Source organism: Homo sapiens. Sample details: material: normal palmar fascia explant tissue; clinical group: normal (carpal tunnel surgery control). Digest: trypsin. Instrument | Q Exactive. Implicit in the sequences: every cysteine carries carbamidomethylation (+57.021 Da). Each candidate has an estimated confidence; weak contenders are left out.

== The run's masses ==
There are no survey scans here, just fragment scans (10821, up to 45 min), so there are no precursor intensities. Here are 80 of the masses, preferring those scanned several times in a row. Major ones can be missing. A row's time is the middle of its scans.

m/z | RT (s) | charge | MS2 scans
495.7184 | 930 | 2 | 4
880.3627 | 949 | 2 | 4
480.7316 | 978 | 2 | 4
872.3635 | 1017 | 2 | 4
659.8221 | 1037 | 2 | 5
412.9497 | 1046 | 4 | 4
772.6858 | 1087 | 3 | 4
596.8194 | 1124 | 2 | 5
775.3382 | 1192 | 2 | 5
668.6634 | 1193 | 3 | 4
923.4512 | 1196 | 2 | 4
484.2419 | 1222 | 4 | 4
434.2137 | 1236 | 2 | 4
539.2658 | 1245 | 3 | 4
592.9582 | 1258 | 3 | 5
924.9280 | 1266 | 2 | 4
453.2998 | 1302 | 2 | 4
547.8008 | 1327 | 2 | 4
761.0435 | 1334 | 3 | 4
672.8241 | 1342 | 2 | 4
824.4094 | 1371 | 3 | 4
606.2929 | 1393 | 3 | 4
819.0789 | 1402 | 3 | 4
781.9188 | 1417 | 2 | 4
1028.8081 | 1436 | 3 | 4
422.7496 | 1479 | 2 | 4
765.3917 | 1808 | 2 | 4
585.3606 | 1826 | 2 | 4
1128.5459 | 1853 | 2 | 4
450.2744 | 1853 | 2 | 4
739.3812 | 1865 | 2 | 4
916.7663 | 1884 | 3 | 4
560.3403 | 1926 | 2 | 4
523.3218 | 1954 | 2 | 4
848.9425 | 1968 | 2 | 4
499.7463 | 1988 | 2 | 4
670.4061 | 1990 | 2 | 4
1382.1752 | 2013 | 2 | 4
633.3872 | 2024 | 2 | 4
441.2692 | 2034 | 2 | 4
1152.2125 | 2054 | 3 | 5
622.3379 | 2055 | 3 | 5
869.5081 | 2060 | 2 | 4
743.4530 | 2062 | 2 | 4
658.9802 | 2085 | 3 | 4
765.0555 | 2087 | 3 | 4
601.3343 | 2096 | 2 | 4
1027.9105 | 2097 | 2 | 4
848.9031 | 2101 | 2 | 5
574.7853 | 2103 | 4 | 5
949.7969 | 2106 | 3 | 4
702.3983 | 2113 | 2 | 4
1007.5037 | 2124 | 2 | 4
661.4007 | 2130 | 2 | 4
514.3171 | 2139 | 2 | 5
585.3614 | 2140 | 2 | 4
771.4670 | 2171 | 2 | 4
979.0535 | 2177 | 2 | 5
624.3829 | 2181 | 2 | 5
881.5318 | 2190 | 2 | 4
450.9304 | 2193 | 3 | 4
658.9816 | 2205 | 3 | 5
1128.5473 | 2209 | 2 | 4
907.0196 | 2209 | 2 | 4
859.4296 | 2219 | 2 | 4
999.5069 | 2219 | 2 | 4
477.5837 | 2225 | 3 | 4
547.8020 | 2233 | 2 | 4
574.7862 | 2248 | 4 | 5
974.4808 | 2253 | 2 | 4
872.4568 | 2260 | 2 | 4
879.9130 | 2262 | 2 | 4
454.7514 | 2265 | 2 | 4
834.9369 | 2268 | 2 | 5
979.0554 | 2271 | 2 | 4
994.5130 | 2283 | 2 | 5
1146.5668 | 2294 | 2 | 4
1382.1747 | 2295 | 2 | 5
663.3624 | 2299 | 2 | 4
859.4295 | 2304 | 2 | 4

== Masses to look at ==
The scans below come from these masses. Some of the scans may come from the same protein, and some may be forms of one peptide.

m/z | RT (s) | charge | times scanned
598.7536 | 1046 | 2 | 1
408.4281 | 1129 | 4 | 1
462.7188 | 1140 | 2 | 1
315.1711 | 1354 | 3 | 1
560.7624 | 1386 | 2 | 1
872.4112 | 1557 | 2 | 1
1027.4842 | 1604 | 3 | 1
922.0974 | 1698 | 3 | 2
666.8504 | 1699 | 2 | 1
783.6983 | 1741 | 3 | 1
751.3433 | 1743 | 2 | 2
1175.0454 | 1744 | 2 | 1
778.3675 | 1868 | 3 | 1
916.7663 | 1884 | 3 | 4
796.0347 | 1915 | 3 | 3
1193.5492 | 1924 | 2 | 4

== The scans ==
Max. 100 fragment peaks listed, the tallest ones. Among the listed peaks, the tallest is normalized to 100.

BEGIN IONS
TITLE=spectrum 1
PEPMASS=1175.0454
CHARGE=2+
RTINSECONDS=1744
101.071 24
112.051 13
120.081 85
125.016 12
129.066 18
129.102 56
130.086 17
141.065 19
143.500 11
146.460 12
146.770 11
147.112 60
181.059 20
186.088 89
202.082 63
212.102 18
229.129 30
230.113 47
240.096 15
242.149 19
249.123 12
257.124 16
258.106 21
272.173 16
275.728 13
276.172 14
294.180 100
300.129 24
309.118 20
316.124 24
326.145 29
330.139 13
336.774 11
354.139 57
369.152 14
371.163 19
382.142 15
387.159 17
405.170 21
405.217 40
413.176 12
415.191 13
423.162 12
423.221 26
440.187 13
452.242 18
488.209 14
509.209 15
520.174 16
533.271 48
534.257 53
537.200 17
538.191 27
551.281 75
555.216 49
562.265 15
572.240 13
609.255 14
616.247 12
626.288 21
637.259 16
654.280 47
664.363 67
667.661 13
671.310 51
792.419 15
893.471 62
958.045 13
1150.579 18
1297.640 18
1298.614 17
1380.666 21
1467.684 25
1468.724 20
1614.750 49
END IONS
Fragment ions: y_1 +K at 147.112; y_2 +F at 294.180; y_3 +E at 423.221; y_4 +Q at 551.281; y_5 +I at 664.363; y_6 +Q at 792.419; y_7 +T at 893.471; y_9 +EQ at 1150.579; y_10 +F at 1297.640; b_2 +AG at 129.066; b_3 +G at 186.088; b_4 +A at 257.124; b_5 +N at 371.163; b_7 +SN at 572.240; b_8 +V at 671.310; y_1-H2O at 129.102; y_1-NH3 at 130.086; y_2-H2O at 276.172; y_3-H2O at 405.217; y_4-H2O at 533.271; y_4-NH3 at 534.257; y_11-CH4SO at 1380.666; b_5-NH3 at 354.139; b_6-H2O at 440.187; b_7-NH3 at 555.216; b_8-NH3 at 654.280; a_2 at 101.071; a_4 at 229.129; internal-NS at 202.082; internal-QT-H2O at 212.102; internal-QT at 230.113; internal-EQ-H2O at 240.096; internal-QI at 242.149; internal-EQ at 258.106; internal-GGAN at 300.129; internal-NSN at 316.124; internal-GANS at 330.139; internal-FSM[Oxidation] at 382.142; internal-ANSN at 387.159; internal-NSNV at 415.191; imm. F at 120.081
Ranked matches:
1. AGGANSNVFSM[Oxidation]FEQTQIQEFK - 0.99
Source protein: Myosin regulatory light chain 2, ventricular/cardiac muscle isoform (MYL2, P10916)

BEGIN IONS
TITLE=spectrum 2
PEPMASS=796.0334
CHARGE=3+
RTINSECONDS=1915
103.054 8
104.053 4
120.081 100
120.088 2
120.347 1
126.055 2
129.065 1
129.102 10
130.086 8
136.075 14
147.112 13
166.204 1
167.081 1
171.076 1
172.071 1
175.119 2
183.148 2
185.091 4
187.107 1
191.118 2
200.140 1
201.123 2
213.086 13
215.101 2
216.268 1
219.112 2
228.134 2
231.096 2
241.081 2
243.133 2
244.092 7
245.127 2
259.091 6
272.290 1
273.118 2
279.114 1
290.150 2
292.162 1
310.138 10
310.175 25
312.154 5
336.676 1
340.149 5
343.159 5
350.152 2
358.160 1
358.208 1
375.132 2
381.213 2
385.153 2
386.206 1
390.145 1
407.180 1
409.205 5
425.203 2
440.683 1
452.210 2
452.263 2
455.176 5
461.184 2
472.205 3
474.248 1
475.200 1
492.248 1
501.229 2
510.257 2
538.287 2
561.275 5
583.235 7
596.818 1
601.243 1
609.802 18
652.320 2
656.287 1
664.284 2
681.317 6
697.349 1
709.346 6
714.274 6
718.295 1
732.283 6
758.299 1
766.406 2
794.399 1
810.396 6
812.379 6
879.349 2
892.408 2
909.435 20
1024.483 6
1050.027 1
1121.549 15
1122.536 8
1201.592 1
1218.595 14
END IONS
Fragment ions: y_1 +K at 147.112; y_2 +Y at 310.175; y_3 +D at 425.203; y_4 +L at 538.287; y_5 +N at 652.320; y_6 +G at 709.346; y_7 +T at 810.396; y_9 +DV at 1024.483; y_10 +P at 1121.549; y_10²⁺ at 561.275; y_11 +P at 1218.595; y_11²⁺ at 609.802; b_2 +EE at 259.091; b_3 +V at 358.160; b_5 +DQ at 601.243; b_6 +M at 732.283; b_7 +F at 879.349; y_1-H2O at 129.102; y_1-NH3 at 130.086; y_2-H2O at 292.162; b_2-H2O at 241.081; b_3-H2O at 340.149; b_4-H2O at 455.176; b_5-H2O at 583.235; b_6-H2O at 714.274; a_2 at 231.096; internal-GN at 172.071; internal-PD-CO at 185.091; internal-VD-CO at 187.107; internal-FA-CO at 191.118; internal-NL-CO at 200.140; internal-VT at 201.123; internal-PD at 213.086; internal-VD at 215.101; internal-FA at 219.112; internal-NL at 228.134; internal-DQ at 244.092; internal-FP at 245.127; internal-TGN at 273.118; internal-MF at 279.114; internal-FAA at 290.150; internal-PPD at 310.138; internal-PDV at 312.154; internal-VDQ at 343.159; internal-MFA at 350.152; internal-DQM at 375.132; internal-PPDV at 409.205; internal-EVDQ at 472.205; internal-PPDVT at 510.257; imm. M at 104.053; imm. F at 120.081; imm. Y at 136.075
Ranked matches:
1. EEVDQMFAAFPPDVTGNLDYK - 0.99
Source protein: Myosin regulatory light chain 2, ventricular/cardiac muscle isoform (MYL2, P10916)

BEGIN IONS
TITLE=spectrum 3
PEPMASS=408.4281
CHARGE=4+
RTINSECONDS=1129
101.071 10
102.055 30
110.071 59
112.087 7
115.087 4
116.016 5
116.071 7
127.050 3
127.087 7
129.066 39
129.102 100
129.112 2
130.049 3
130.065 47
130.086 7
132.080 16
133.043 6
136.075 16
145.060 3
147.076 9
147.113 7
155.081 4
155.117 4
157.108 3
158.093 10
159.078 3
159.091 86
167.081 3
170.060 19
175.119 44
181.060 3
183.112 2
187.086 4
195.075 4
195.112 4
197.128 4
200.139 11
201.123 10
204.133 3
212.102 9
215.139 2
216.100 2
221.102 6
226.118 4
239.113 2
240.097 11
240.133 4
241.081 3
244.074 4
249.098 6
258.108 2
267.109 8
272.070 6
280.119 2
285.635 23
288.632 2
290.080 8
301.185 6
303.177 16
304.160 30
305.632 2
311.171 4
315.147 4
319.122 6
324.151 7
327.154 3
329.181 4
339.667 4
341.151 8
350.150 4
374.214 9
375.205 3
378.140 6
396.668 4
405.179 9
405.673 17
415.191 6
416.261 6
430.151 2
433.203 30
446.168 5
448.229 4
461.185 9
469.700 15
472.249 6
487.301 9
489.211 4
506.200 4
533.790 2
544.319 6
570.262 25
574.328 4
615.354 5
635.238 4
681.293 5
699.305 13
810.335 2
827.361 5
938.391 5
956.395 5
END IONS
Fragment ions: y_1 +R at 175.119; y_2 +E at 304.160; y_3 +E at 433.203; y_4 +H at 570.262; y_4²⁺ at 285.635; y_5 +E at 699.305; y_6 +Q at 827.361; b_2 +AK at 200.139; b_3 +E at 329.181; b_4 +C at 489.211; y_1-H2O at 157.108; y_1-NH3 at 158.093; y_3-H2O at 415.191; y_5-H2O at 681.293; y_5-H2O²⁺ at 341.151; y_6-NH3 at 810.335; y_6-H2O²⁺ at 405.179; y_6-NH3²⁺ at 405.673; y_7-H2O at 938.391; y_7-H2O²⁺ at 469.700; b_2-NH3 at 183.112; b_3-H2O at 311.171; a_3 at 301.185; internal-EH-CO at 239.113; internal-EQ-H2O at 240.097; internal-EH-H2O at 249.098; internal-EQ at 258.108; internal-EH at 267.109; internal-EC-H2O at 272.070; internal-EC at 290.080; imm. Q at 101.071; imm. E at 102.055; imm. H at 110.071; imm. R-NH3 at 112.087; imm. R at 129.112; imm. C(cam) at 133.043; imm. W at 159.091
Ranked matches:
1. AKECWEQEHEER - 0.99
Source protein: Troponin I, slow skeletal muscle (TNNI1, P19237)
Probable second peptide in the scan: NGDKGHAGLAGAR, charge 3, m/z 408.55; its peaks: y_3 at 303.177; y_4 at 374.214; y_6 at 544.319; y_7 at 615.354

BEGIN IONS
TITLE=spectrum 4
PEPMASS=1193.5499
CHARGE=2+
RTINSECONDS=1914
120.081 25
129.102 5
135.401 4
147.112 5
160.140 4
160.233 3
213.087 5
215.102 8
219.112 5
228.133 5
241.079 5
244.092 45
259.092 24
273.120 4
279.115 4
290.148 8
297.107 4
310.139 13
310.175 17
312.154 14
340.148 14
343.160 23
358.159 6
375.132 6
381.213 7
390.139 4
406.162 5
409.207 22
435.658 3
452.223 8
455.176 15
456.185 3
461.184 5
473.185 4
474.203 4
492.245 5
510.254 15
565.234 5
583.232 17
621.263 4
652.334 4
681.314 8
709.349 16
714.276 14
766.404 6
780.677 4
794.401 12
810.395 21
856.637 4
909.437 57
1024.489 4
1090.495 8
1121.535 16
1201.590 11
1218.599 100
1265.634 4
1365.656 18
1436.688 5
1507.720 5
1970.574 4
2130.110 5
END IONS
Same neutral mass as scan 2, at another charge and at about the same time. Shared peaks include that scan's y_1, y_2, y_5, y_6, y_7, y_9, y_10 and y_11.
Fragment ions: y_1 +K at 147.112; y_2 +Y at 310.175; y_5 +NLD at 652.334; y_6 +G at 709.349; y_7 +T at 810.395; y_9 +DV at 1024.489; y_10 +P at 1121.535; y_11 +P at 1218.599; y_12 +F at 1365.656; y_13 +A at 1436.688; y_14 +A at 1507.720; b_2 +EE at 259.092; b_3 +V at 358.159; b_4 +D at 473.185; y_1-H2O at 129.102; b_2-H2O at 241.079; b_3-H2O at 340.148; b_4-H2O at 455.176; b_5-H2O at 583.232; b_6-H2O at 714.276; internal-PD at 213.087; internal-VD at 215.102; internal-FA at 219.112; internal-NL at 228.133; internal-DQ at 244.092; internal-TGN at 273.120; internal-MF at 279.115; internal-FAA at 290.148; internal-PPD at 310.139; internal-PDV at 312.154; internal-VDQ at 343.160; internal-DQM at 375.132; internal-PPDV at 409.207; internal-PPDVT at 510.254; imm. F at 120.081
Ranked matches:
1. EEVDQMFAAFPPDVTGNLDYK - 0.99
Source protein: Myosin regulatory light chain 2, ventricular/cardiac muscle isoform (MYL2, P10916)

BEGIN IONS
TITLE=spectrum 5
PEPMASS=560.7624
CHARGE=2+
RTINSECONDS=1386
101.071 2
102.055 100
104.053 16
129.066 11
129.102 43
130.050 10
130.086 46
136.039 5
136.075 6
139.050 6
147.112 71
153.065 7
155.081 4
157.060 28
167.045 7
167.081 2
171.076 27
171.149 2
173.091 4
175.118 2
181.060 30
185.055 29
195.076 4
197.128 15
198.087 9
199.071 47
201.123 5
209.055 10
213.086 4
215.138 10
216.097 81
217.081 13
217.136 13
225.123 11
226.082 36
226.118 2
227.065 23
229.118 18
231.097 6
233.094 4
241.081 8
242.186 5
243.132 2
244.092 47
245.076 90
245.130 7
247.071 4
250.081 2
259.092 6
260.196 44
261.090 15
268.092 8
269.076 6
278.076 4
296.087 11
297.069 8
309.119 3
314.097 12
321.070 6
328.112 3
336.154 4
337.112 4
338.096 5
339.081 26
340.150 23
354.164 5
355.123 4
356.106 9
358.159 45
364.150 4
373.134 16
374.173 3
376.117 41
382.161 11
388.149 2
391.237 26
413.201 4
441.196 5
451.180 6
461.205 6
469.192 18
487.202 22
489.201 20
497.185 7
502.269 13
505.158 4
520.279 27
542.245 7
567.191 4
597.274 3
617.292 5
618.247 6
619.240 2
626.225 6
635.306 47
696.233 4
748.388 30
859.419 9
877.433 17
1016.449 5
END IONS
Fragment ions: y_1 +K at 147.112; y_2 +I at 260.196; y_3 +M at 391.237; y_4 +E at 520.279; y_5 +D at 635.306; y_6 +I at 748.388; y_7 +E at 877.433; b_2 +NE at 244.092; b_3 +E at 373.134; y_1-H2O at 129.102; y_1-NH3 at 130.086; y_2-H2O at 242.186; y_4-H2O at 502.269; y_5-H2O at 617.292; y_7-H2O at 859.419; b_2-H2O at 226.082; b_2-NH3 at 227.065; b_3-H2O at 355.123; b_3-NH3 at 356.106; b_4-NH3 at 469.192; a_2 at 216.097; internal-EID-H2O at 340.150; internal-EID at 358.159; internal-EMI at 374.173; internal-DEM at 376.117; internal-EEID at 487.202; internal-IDEM at 489.201; imm. E at 102.055; imm. M at 104.053
Ranked matches:
1. NEEIDEMIK - 0.99
Source protein: Myosin regulatory light chain 2, ventricular/cardiac muscle isoform (MYL2, P10916)

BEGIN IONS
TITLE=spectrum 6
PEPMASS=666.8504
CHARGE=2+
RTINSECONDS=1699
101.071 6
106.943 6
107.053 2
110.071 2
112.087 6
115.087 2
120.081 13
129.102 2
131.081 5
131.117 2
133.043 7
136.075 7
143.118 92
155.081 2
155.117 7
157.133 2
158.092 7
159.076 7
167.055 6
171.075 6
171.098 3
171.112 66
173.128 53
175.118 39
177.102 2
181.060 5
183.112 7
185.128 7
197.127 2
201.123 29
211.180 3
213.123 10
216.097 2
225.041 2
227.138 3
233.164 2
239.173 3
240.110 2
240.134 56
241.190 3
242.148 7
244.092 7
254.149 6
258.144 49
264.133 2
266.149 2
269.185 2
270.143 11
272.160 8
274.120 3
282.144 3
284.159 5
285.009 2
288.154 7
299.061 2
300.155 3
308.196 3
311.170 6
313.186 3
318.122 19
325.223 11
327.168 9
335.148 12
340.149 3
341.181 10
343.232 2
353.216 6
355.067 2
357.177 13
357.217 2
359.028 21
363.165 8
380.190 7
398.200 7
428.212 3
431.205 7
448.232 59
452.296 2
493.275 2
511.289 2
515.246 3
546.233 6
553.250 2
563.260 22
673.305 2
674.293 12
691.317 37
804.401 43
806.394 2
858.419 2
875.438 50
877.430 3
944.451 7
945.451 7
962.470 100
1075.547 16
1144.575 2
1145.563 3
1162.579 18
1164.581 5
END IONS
Fragment ions: y_1 +R at 175.118; y_2 +C at 335.148; y_3 +L at 448.232; y_4 +D at 563.260; y_5 +Q at 691.317; y_6 +L at 804.401; y_7 +A at 875.438; y_8 +S at 962.470; y_9 +L at 1075.547; y_10 +S at 1162.579; b_2 +GL at 171.112; b_3 +S at 258.144; y_1-NH3 at 158.092; y_2-NH3 at 318.122; y_3-NH3 at 431.205; y_4-NH3 at 546.233; y_5-H2O at 673.305; y_5-NH3 at 674.293; y_7-NH3 at 858.419; y_8-H2O at 944.451; y_8-NH3 at 945.451; y_10-H2O at 1144.575; y_10-NH3 at 1145.563; b_3-H2O at 240.134; b_4-H2O at 353.216; b_6-H2O at 511.289; a_2 at 143.118; internal-SA-CO at 131.081; internal-AL-CO at 157.133; internal-SA at 159.076; internal-LS-CO at 173.128; internal-LS-H2O at 183.112; internal-AL at 185.128; internal-LS at 201.123; internal-QD-CO at 216.097; internal-LQ at 242.148; internal-QD at 244.092; internal-LSA-H2O at 254.149; internal-SLS-H2O at 270.143; internal-LSA at 272.160; internal-LC at 274.120; internal-SLS at 288.154; internal-ALQ at 313.186; internal-LQD at 357.177; internal-ALQD at 428.212; imm. Q at 101.071; imm. R-NH3 at 112.087; imm. C(cam) at 133.043
Ranked matches:
1. GLSLSALQDLCR - 0.99
Source protein: Troponin I, slow skeletal muscle (TNNI1, P19237)

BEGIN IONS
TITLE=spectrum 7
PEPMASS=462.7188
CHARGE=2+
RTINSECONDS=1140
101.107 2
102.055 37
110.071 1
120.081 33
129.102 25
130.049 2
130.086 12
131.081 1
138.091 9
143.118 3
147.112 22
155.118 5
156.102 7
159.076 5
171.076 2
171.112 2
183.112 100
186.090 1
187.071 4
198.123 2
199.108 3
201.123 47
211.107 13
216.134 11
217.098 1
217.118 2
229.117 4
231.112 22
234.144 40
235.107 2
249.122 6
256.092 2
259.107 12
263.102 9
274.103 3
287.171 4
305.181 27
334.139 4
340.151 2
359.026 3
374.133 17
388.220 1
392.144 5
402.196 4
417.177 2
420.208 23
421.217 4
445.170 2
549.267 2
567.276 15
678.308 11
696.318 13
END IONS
Fragment ions: y_1 +K at 147.112; y_2 +S at 234.144; y_3 +A at 305.181; y_4 +D at 420.208; y_5 +F at 567.276; y_6 +E at 696.318; b_2 +EV at 229.117; y_1-H2O at 129.102; y_1-NH3 at 130.086; y_2-H2O at 216.134; y_2-NH3 at 217.118; y_3-H2O at 287.171; y_4-H2O at 402.196; y_5-H2O at 549.267; y_6-H2O at 678.308; b_2-H2O at 211.107; b_3-H2O at 340.151; a_1 at 102.055; a_2 at 201.123; internal-AS-CO at 131.081; internal-AS at 159.076; internal-DA at 187.071; internal-FD-CO at 235.107; internal-DAS-H2O at 256.092; internal-FD at 263.102; internal-DAS at 274.103; internal-FDA at 334.139; internal-EFD-H2O at 374.133; internal-EFD at 392.144; imm. K at 101.107; imm. F at 120.081
Ranked matches:
1. EVEFDASK - 0.99
Source protein: Myosin light chain 3 (MYL3, P08590)

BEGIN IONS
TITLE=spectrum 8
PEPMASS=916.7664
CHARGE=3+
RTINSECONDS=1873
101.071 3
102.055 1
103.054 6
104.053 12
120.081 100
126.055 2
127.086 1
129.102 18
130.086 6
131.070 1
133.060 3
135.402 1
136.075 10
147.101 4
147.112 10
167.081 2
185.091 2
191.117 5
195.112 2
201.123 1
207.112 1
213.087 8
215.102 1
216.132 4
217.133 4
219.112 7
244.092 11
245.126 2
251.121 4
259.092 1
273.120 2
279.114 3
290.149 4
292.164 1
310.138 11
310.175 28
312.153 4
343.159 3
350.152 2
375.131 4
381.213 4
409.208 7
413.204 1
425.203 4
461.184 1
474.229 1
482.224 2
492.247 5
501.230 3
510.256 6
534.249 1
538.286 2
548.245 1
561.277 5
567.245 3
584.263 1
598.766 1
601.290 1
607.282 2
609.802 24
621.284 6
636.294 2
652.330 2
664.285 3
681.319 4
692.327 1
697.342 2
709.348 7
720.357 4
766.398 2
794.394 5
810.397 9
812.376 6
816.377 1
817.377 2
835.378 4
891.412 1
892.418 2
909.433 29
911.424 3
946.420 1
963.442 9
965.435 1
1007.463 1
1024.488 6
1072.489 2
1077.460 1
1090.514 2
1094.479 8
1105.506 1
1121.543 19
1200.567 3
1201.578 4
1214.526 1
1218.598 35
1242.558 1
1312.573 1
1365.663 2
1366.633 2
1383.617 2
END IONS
Relative to scan 4, the neutral mass is about 362.19 Da heavier. Recurring here: that scan's y_2, y_5, y_6, y_7, y_9, y_10, y_11 and y_12. Moved by the same mass: scan 4's b_2 to 621.284 (b_5 here), b_3 to 720.357 (b_6 here), b_4 to 835.378 (b_7 here).
Fragment ions: y_1 +K at 147.112; y_2 +Y at 310.175; y_3 +D at 425.203; y_4 +L at 538.286; y_5 +N at 652.330; y_6 +G at 709.348; y_7 +T at 810.397; y_9 +DV at 1024.488; y_10 +P at 1121.543; y_10²⁺ at 561.277; y_11 +P at 1218.598; y_11²⁺ at 609.802; y_12 +F at 1365.663; b_4 at 492.247; b_5 +E at 621.284; b_6 +V at 720.357; b_7 +D at 835.378; b_8 +Q at 963.442; b_8²⁺ at 482.224; b_9 +M at 1094.479; b_11 +FA at 1312.573; b_12 +A at 1383.617; y_1-H2O at 129.102; y_1-NH3 at 130.086; y_2-H2O at 292.164; y_9-NH3 at 1007.463; y_11-NH3 at 1201.578; y_11-NH3²⁺ at 601.290; b_4-H2O at 474.229; b_7-H2O at 817.377; b_8-NH3 at 946.420; b_9-NH3 at 1077.460; a_2 at 207.112; internal-PD-CO at 185.091; internal-FA-CO at 191.117; internal-PP at 195.112; internal-VT at 201.123; internal-PD at 213.087; internal-VD at 215.102; internal-SK at 216.132; internal-FP-CO at 217.133; internal-FA at 219.112; internal-DQ at 244.092; internal-FP at 245.126; internal-MF-CO at 251.121; internal-EE at 259.092; internal-TGN at 273.120; internal-MF at 279.114; internal-FAA at 290.149; internal-PPD at 310.138; internal-PDV at 312.153; internal-VDQ at 343.159; internal-MFA at 350.152; internal-DQM at 375.131; internal-PPDV at 409.208; internal-PDVT at 413.204; internal-PPDVT at 510.256; internal-PDVTGN at 584.263; imm. Q at 101.071; imm. E at 102.055; imm. M at 104.053; imm. F at 120.081; imm. Y at 136.075
Ranked matches:
1. FSKEEVDQMFAAFPPDVTGNLDYK - 0.99
Source protein: Myosin regulatory light chain 2, ventricular/cardiac muscle isoform (MYL2, P10916)

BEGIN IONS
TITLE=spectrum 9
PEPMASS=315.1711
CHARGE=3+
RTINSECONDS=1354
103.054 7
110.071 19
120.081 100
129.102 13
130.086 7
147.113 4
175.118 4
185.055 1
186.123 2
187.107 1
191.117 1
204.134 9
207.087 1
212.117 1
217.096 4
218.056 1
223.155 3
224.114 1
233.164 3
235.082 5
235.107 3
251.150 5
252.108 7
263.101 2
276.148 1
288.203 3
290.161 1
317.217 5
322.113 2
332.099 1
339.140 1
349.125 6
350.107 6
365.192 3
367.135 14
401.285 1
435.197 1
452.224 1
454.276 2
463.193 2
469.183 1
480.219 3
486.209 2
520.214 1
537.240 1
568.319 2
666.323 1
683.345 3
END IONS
Fragment ions: y_1 +K at 147.113; y_2 +G at 204.134; y_3 +L at 317.217; y_4 +H at 454.276; y_5 +N at 568.319; y_6 +D at 683.345; y_1-H2O at 129.102; y_1-NH3 at 130.086; y_2-H2O at 186.123; y_2-NH3 at 187.107; y_5-NH3²⁺ at 276.148; y_6-NH3 at 666.323; a_2 at 233.164; internal-HL-CO at 223.155; internal-NH-CO at 224.114; internal-FD-CO at 235.107; internal-HL at 251.150; internal-NH at 252.108; internal-FD at 263.101; internal-NHL at 365.192; internal-DNH at 367.135; internal-DNHL at 480.219; imm. H at 110.071; imm. F at 120.081
Ranked matches:
1. LFDNHLGK - 0.99
Source protein: Myosin-7 (MYH7, P12883)

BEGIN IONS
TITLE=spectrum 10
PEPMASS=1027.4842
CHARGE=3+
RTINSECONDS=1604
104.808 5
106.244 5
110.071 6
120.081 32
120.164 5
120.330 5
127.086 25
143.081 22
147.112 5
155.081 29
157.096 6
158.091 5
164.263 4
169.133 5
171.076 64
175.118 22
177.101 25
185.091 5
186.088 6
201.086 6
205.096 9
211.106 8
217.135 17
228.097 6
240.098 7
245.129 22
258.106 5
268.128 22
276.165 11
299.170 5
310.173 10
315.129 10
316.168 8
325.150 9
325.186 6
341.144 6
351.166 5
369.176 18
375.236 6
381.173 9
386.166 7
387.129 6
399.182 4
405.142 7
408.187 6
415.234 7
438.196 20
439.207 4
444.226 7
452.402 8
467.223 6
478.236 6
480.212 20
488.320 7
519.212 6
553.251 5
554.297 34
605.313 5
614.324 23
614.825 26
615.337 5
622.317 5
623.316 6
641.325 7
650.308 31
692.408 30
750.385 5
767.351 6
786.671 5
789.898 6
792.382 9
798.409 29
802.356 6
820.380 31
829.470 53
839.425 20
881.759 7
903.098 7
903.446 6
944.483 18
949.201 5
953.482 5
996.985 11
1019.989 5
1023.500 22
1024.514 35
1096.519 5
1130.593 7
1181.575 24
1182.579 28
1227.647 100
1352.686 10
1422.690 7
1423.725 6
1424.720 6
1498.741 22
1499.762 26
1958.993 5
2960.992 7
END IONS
Fragment ions: y_1 +R at 175.118; y_2 +T at 276.165; y_3 +V at 375.236; y_4 +L at 488.320; y_6 +GF at 692.408; y_7 +H at 829.470; y_7²⁺ at 415.234; y_8 +D at 944.483; y_10 +SV at 1130.593; y_11 +P at 1227.647; y_11²⁺ at 614.324; y_14 +P[Oxidation]GT at 1498.741; y_15²⁺ +P at 798.409; b_2 +GF at 205.096; y_1-NH3 at 158.091; y_11-H2O²⁺ at 605.313; y_15-NH3²⁺ at 789.898; a_2 at 177.101; internal-P[Oxidation]GS-H2O at 240.098; internal-P[Oxidation]GS at 258.106; internal-P[Oxidation]GP at 268.128; internal-GPP[Oxidation]G at 325.150; internal-GP[Oxidation]P[Oxidation]G at 341.144; internal-PP[Oxidation]GT at 369.176; internal-P[Oxidation]P[Oxidation]GP at 381.173; imm. H at 110.071; imm. F at 120.081; y_11²⁺ isotope at 614.825
Ranked matches:
1. GFP[Oxidation]GP[Oxidation]P[Oxidation]GPDGLP[Oxidation]GSMGPP[Oxidation]GTPSVDHGFLVTR - 0.15
2. GFP[Oxidation]GPP[Oxidation]GP[Oxidation]DGLP[Oxidation]GSMGPP[Oxidation]GTPSVDHGFLVTR - 0.15
The peaks do not settle the modification site.
Source protein: Collagen alpha-1(IV) chain (COL4A1, P02462), if the peptide is right

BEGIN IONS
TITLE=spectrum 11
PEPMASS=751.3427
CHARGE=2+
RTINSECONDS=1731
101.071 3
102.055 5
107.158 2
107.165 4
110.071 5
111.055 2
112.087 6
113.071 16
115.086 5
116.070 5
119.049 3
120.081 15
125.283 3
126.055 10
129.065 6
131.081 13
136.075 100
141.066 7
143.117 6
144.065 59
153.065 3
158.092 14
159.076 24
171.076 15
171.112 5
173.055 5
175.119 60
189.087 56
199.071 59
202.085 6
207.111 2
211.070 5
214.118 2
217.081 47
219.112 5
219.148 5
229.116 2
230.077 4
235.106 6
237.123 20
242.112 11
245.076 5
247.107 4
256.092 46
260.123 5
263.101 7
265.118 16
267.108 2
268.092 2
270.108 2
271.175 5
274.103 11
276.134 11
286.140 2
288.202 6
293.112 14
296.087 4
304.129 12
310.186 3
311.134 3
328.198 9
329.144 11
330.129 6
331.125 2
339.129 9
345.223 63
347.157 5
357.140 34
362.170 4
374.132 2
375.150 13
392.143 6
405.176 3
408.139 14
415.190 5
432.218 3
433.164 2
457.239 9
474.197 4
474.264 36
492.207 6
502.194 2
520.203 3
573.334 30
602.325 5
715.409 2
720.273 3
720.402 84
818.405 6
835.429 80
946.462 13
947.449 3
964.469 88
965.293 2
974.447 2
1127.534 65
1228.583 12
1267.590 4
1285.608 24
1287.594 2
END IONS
Fragment ions: y_1 +R at 175.119; y_2 +L at 288.202; y_3 +G at 345.223; y_4 +E at 474.264; y_5 +V at 573.334; y_6 +F at 720.402; y_7 +D at 835.429; y_8 +E at 964.469; y_9 +Y at 1127.534; y_10 +T at 1228.583; y_11 +G at 1285.608; b_2 +DT at 217.081; b_3 +G at 274.103; b_4 +T at 375.150; y_1-NH3 at 158.092; y_2-NH3 at 271.175; y_3-NH3 at 328.198; y_4-NH3 at 457.239; y_7-NH3 at 818.405; y_8-H2O at 946.462; y_8-NH3 at 947.449; y_11-H2O at 1267.590; b_2-H2O at 199.071; b_3-H2O at 256.092; b_4-H2O at 357.140; b_5-H2O at 520.203; a_2 at 189.087; a_4 at 347.157; internal-TG-CO at 131.081; internal-TG-H2O at 141.066; internal-GL-CO at 143.117; internal-TG at 159.076; internal-GL at 171.112; internal-VE at 229.116; internal-DF-CO at 235.106; internal-TY-CO at 237.123; internal-TGT-H2O at 242.112; internal-ED at 245.076; internal-TY-H2O at 247.107; internal-TGT at 260.123; internal-DF at 263.101; internal-TY at 265.118; internal-VEG at 286.140; internal-YE at 293.112; internal-DFV at 362.170; internal-EDF-H2O at 374.132; internal-EDF at 392.143; internal-YED at 408.139; imm. E at 102.055; imm. R-NH3 at 112.087; imm. F at 120.081; imm. Y at 136.075
Ranked matches:
1. DTGTYEDFVEGLR - 0.99
Source protein: Myosin light chain 3 (MYL3, P08590)

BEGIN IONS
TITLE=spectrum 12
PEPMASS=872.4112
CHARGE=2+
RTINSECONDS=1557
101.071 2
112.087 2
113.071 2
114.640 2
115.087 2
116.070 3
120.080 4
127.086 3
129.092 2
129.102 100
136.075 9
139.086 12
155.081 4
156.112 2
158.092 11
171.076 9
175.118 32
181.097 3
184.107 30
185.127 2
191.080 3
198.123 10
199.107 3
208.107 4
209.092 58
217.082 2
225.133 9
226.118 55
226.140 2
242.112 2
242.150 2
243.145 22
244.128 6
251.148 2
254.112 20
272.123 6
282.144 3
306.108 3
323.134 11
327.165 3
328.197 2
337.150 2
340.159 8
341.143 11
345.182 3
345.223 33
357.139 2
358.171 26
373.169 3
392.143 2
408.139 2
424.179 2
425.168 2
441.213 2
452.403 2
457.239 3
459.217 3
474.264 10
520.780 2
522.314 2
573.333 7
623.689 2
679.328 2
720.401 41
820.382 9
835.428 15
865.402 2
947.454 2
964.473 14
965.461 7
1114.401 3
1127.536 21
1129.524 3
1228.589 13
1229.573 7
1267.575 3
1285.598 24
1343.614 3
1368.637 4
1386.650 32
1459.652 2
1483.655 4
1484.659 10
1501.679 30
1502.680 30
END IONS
Relative to scan 11, this peptide measures about 242.14 Da heavier. The peaks in common include scan 11's y_4, y_5, y_6, y_7, y_8, y_9, y_10 and y_11. Moved by the same mass: scan 11's b_2 to 459.217 (b_4 here).
Fragment ions: y_1 +R at 175.118; y_3 +GL at 345.223; y_4 +E at 474.264; y_5 +V at 573.333; y_6 +F at 720.401; y_7 +D at 835.428; y_8 +E at 964.473; y_9 +Y at 1127.536; y_10 +T at 1228.589; y_11 +G at 1285.598; y_12 +T at 1386.650; y_13 +D at 1501.679; b_2 +NK at 243.145; b_3 +D at 358.171; b_4 +T at 459.217; y_1-NH3 at 158.092; y_3-NH3 at 328.197; y_4-NH3 at 457.239; y_12-H2O at 1368.637; y_13-H2O at 1483.655; y_13-NH3 at 1484.659; b_2-H2O at 225.133; b_2-NH3 at 226.118; b_3-H2O at 340.159; b_3-NH3 at 341.143; b_4-H2O at 441.213; internal-DT at 217.082; internal-KD at 244.128; internal-EDF at 392.143; internal-YED at 408.139; imm. R-NH3 at 112.087; imm. F at 120.080; imm. Y at 136.075; y_13 isotope at 1502.680
Ranked matches:
1. NKDTGTYEDFVEGLR - 0.99
Source protein: Myosin light chain 3 (MYL3, P08590)

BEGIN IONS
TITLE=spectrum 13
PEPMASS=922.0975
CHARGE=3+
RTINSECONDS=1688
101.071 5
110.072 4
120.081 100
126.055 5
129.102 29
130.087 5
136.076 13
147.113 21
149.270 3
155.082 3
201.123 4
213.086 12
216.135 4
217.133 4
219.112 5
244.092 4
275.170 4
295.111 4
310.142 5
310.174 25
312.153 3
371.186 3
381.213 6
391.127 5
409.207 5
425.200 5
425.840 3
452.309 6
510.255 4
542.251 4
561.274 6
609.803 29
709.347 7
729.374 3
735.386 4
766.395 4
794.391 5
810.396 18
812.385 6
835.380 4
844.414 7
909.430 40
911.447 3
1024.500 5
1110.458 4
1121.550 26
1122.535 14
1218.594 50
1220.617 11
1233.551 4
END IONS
Relative to scan 8, this peptide measures about 15.99 Da heavier. The peaks in common include scan 8's y_3, y_6, y_7, y_9, y_10, y_10²⁺, y_11 and y_11²⁺. Moved by the same mass: that scan's b_9 to 1110.458.
Fragment ions: y_1 +K at 147.113; y_2 +Y at 310.174; y_3 +D at 425.200; y_6 +GNL at 709.347; y_7 +T at 810.396; y_9 +DV at 1024.500; y_10 +P at 1121.550; y_10²⁺ at 561.274; y_11 +P at 1218.594; y_11²⁺ at 609.803; b_7 at 835.380; b_9 +QM[Oxidation] at 1110.458; y_1-H2O at 129.102; y_1-NH3 at 130.087; internal-VT at 201.123; internal-PD at 213.086; internal-SK at 216.135; internal-FA at 219.112; internal-DQ at 244.092; internal-M[Oxidation]F at 295.111; internal-PDV at 312.153; internal-DQM[Oxidation] at 391.127; internal-PPDV at 409.207; internal-PPDVT at 510.255; imm. Q at 101.071; imm. F at 120.081; imm. Y at 136.076
Ranked matches:
1. FSKEEVDQM[Oxidation]FAAFPPDVTGNLDYK - 0.90
Source protein: Myosin regulatory light chain 2, ventricular/cardiac muscle isoform (MYL2, P10916)

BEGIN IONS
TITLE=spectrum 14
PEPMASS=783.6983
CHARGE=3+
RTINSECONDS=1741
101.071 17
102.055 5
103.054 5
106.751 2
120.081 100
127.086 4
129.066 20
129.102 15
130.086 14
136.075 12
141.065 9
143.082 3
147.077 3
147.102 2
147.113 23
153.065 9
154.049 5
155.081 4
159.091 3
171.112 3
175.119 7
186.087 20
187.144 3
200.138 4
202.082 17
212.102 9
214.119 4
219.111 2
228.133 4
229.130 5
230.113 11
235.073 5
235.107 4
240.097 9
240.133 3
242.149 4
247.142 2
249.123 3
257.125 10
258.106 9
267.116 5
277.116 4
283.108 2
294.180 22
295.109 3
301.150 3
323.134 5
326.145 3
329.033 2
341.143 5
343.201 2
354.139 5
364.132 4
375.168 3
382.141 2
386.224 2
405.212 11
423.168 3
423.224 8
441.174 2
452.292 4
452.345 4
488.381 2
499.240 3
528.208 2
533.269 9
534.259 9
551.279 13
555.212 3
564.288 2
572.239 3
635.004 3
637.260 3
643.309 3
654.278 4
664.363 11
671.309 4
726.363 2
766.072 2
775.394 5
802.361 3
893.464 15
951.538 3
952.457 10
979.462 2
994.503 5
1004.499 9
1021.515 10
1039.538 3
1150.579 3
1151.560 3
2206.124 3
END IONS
Same neutral mass as scan 1, in a different charge state and at about the same time. The peaks in common include scan 1's b_8, y_1, y_2, y_3, y_4, y_5, y_7 and y_9.
Fragment ions: y_1 +K at 147.113; y_2 +F at 294.180; y_3 +E at 423.224; y_4 +Q at 551.279; y_5 +I at 664.363; y_7 +TQ at 893.464; y_8 +Q at 1021.515; y_9 +E at 1150.579; b_2 +AG at 129.066; b_3 +G at 186.087; b_4 +A at 257.125; b_7 +NSN at 572.239; b_8 +V at 671.309; y_1-H2O at 129.102; y_1-NH3 at 130.086; y_3-H2O at 405.212; y_4-H2O at 533.269; y_4-NH3 at 534.259; y_6-NH3 at 775.394; y_8-NH3 at 1004.499; b_5-NH3 at 354.139; b_6-NH3 at 441.174; b_7-NH3 at 555.212; b_8-NH3 at 654.278; a_2 at 101.071; a_4 at 229.130; a_8 at 643.309; internal-NS at 202.082; internal-QT-H2O at 212.102; internal-NV at 214.119; internal-QT at 230.113; internal-SM[Oxidation] at 235.073; internal-FS at 235.107; internal-EQ-H2O at 240.097; internal-QI at 242.149; internal-VF at 247.142; internal-FE-CO at 249.123; internal-EQ at 258.106; internal-M[Oxidation]F-CO at 267.116; internal-FE at 277.116; internal-M[Oxidation]F at 295.109; internal-SNV at 301.150; internal-FSM[Oxidation]-H2O at 364.132; internal-FSM[Oxidation] at 382.141; imm. E at 102.055; imm. F at 120.081
Ranked matches:
1. AGGANSNVFSM[Oxidation]FEQTQIQEFK - 0.99
Source protein: Myosin regulatory light chain 2, ventricular/cardiac muscle isoform (MYL2, P10916)

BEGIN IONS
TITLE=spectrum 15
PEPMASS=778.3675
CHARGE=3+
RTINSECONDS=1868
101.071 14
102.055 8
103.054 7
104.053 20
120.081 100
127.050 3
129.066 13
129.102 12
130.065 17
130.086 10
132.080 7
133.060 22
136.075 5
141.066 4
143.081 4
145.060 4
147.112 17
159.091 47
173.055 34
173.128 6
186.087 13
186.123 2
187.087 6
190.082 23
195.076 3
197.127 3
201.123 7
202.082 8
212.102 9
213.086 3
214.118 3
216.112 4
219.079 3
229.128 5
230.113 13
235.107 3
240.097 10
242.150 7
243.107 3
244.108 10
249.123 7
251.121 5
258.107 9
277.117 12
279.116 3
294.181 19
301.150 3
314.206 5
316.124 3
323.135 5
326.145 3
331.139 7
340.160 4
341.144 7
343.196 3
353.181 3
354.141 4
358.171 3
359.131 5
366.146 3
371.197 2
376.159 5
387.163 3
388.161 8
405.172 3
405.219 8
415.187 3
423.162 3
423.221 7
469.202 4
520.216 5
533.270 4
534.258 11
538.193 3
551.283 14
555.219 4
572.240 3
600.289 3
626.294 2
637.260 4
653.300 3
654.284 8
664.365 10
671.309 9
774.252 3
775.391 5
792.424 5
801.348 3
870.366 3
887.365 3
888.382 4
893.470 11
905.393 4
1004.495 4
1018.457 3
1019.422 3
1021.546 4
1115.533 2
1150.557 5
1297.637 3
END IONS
Against scan 14, the neutral mass is about 15.99 Da lighter. Recurring here: that scan's b_7, b_8, y_1, y_2, y_3, y_4, y_5 and y_7.
Fragment ions: y_1 +K at 147.112; y_2 +F at 294.181; y_3 +E at 423.221; y_4 +Q at 551.283; y_5 +I at 664.365; y_6 +Q at 792.424; y_7 +T at 893.470; y_10 +FEQ at 1297.637; b_2 +AG at 129.066; b_3 +G at 186.087; b_7 at 572.240; b_8 +V at 671.309; y_1-H2O at 129.102; y_1-NH3 at 130.086; y_4-H2O at 533.270; y_4-NH3 at 534.258; y_6-NH3 at 775.391; y_8-NH3 at 1004.495; b_5-NH3 at 354.141; b_7-NH3 at 555.219; b_8-H2O at 653.300; b_8-NH3 at 654.284; b_9-NH3 at 801.348; b_10-NH3 at 888.382; b_11-NH3 at 1019.422; a_2 at 101.071; internal-NV-CO at 186.123; internal-NS at 202.082; internal-QT-H2O at 212.102; internal-NV at 214.118; internal-SM at 219.079; internal-QT at 230.113; internal-FS at 235.107; internal-EQ-H2O at 240.097; internal-QI at 242.150; internal-GAN at 243.107; internal-FE-CO at 249.123; internal-MF-CO at 251.121; internal-EQ at 258.107; internal-FE at 277.117; internal-MF at 279.116; internal-SNV at 301.150; internal-NSN at 316.124; internal-QTQ-H2O at 340.160; internal-TQI at 343.196; internal-QTQ at 358.171; internal-FSM at 366.146; internal-ANSN at 387.163; imm. E at 102.055; imm. M at 104.053; imm. F at 120.081
Ranked matches:
1. AGGANSNVFSMFEQTQIQEFK - 0.99
Source protein: Myosin regulatory light chain 2, ventricular/cardiac muscle isoform (MYL2, P10916)

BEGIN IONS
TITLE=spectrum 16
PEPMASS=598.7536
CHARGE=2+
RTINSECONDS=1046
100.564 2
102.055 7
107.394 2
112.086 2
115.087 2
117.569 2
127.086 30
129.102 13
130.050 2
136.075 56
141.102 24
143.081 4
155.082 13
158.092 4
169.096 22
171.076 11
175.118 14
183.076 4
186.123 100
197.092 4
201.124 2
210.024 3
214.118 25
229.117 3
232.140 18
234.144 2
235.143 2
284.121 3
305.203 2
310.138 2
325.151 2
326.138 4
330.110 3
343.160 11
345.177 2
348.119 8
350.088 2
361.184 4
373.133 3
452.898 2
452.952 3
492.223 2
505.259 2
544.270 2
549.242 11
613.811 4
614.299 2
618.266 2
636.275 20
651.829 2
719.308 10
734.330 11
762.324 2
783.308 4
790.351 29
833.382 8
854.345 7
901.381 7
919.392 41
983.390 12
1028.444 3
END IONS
Fragment ions: y_1 +R at 175.118; y_2 +G at 232.140; y_3 +E at 361.184; y_4 +M at 492.223; y_5 +G at 549.242; y_6 +S at 636.275; y_7 +M[Oxidation] at 783.308; y_8 +A at 854.345; y_9 +E at 983.390; b_2 +NV at 214.118; b_3 +E at 343.160; y_1-NH3 at 158.092; y_6-H2O at 618.266; y_7-CH4SO at 719.308; y_8-CH4SO at 790.351; y_9-CH4SO at 919.392; b_2-NH3 at 197.092; b_3-H2O at 325.151; b_3-NH3 at 326.138; a_2 at 186.123; internal-VE-CO at 201.124; internal-VE at 229.117; internal-EAM[Oxidation]-H2O at 330.110; internal-EAM[Oxidation] at 348.119; imm. E at 102.055; imm. R-NH3 at 112.086
Ranked matches:
1. NVEAM[Oxidation]SGMEGR - 0.99
Source protein: Troponin I, slow skeletal muscle (TNNI1, P19237)

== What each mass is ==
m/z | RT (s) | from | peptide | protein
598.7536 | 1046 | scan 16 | NVEAM[Oxidation]SGMEGR | TNNI1
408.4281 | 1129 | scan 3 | AKECWEQEHEER | TNNI1
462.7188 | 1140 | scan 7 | EVEFDASK | MYL3
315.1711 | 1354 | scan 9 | LFDNHLGK | MYH7
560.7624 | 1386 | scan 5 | NEEIDEMIK | MYL2
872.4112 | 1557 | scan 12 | NKDTGTYEDFVEGLR | MYL3
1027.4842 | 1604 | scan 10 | GFP[Oxidation]GP[Oxidation]P[Oxidation]GPDGLP[Oxidation]GSMGPP[Oxidation]GTPSVDHGFLVTR (only a guess) | COL4A1, if the peptide is right
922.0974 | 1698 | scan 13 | FSKEEVDQM[Oxidation]FAAFPPDVTGNLDYK | MYL2
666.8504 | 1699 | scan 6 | GLSLSALQDLCR | TNNI1
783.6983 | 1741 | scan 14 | AGGANSNVFSM[Oxidation]FEQTQIQEFK | MYL2
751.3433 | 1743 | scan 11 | DTGTYEDFVEGLR | MYL3
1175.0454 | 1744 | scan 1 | AGGANSNVFSM[Oxidation]FEQTQIQEFK | MYL2
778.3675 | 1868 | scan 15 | AGGANSNVFSMFEQTQIQEFK | MYL2
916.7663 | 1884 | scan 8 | FSKEEVDQMFAAFPPDVTGNLDYK | MYL2
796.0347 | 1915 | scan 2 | EEVDQMFAAFPPDVTGNLDYK | MYL2
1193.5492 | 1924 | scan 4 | EEVDQMFAAFPPDVTGNLDYK | MYL2

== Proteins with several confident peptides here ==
- Scans 1, 2, 4, 5, 8, 13, 14 and 15: 4 peptides of Myosin regulatory light chain 2, ventricular/cardiac muscle isoform (MYL2, P10916). These scans cover residues 10-30, 63-71 and 130-153 of its 166 residues.
- Scans 3, 6 and 16: 3 peptides of Troponin I, slow skeletal muscle (TNNI1, P19237). These scans cover residues 26-37, 56-67 and 164-174 of its 187 residues.
- Scans 7, 11 and 12: 3 peptides of Myosin light chain 3 (MYL3, P08590). These scans cover residues 34-41 and 124-138 of its 195 residues.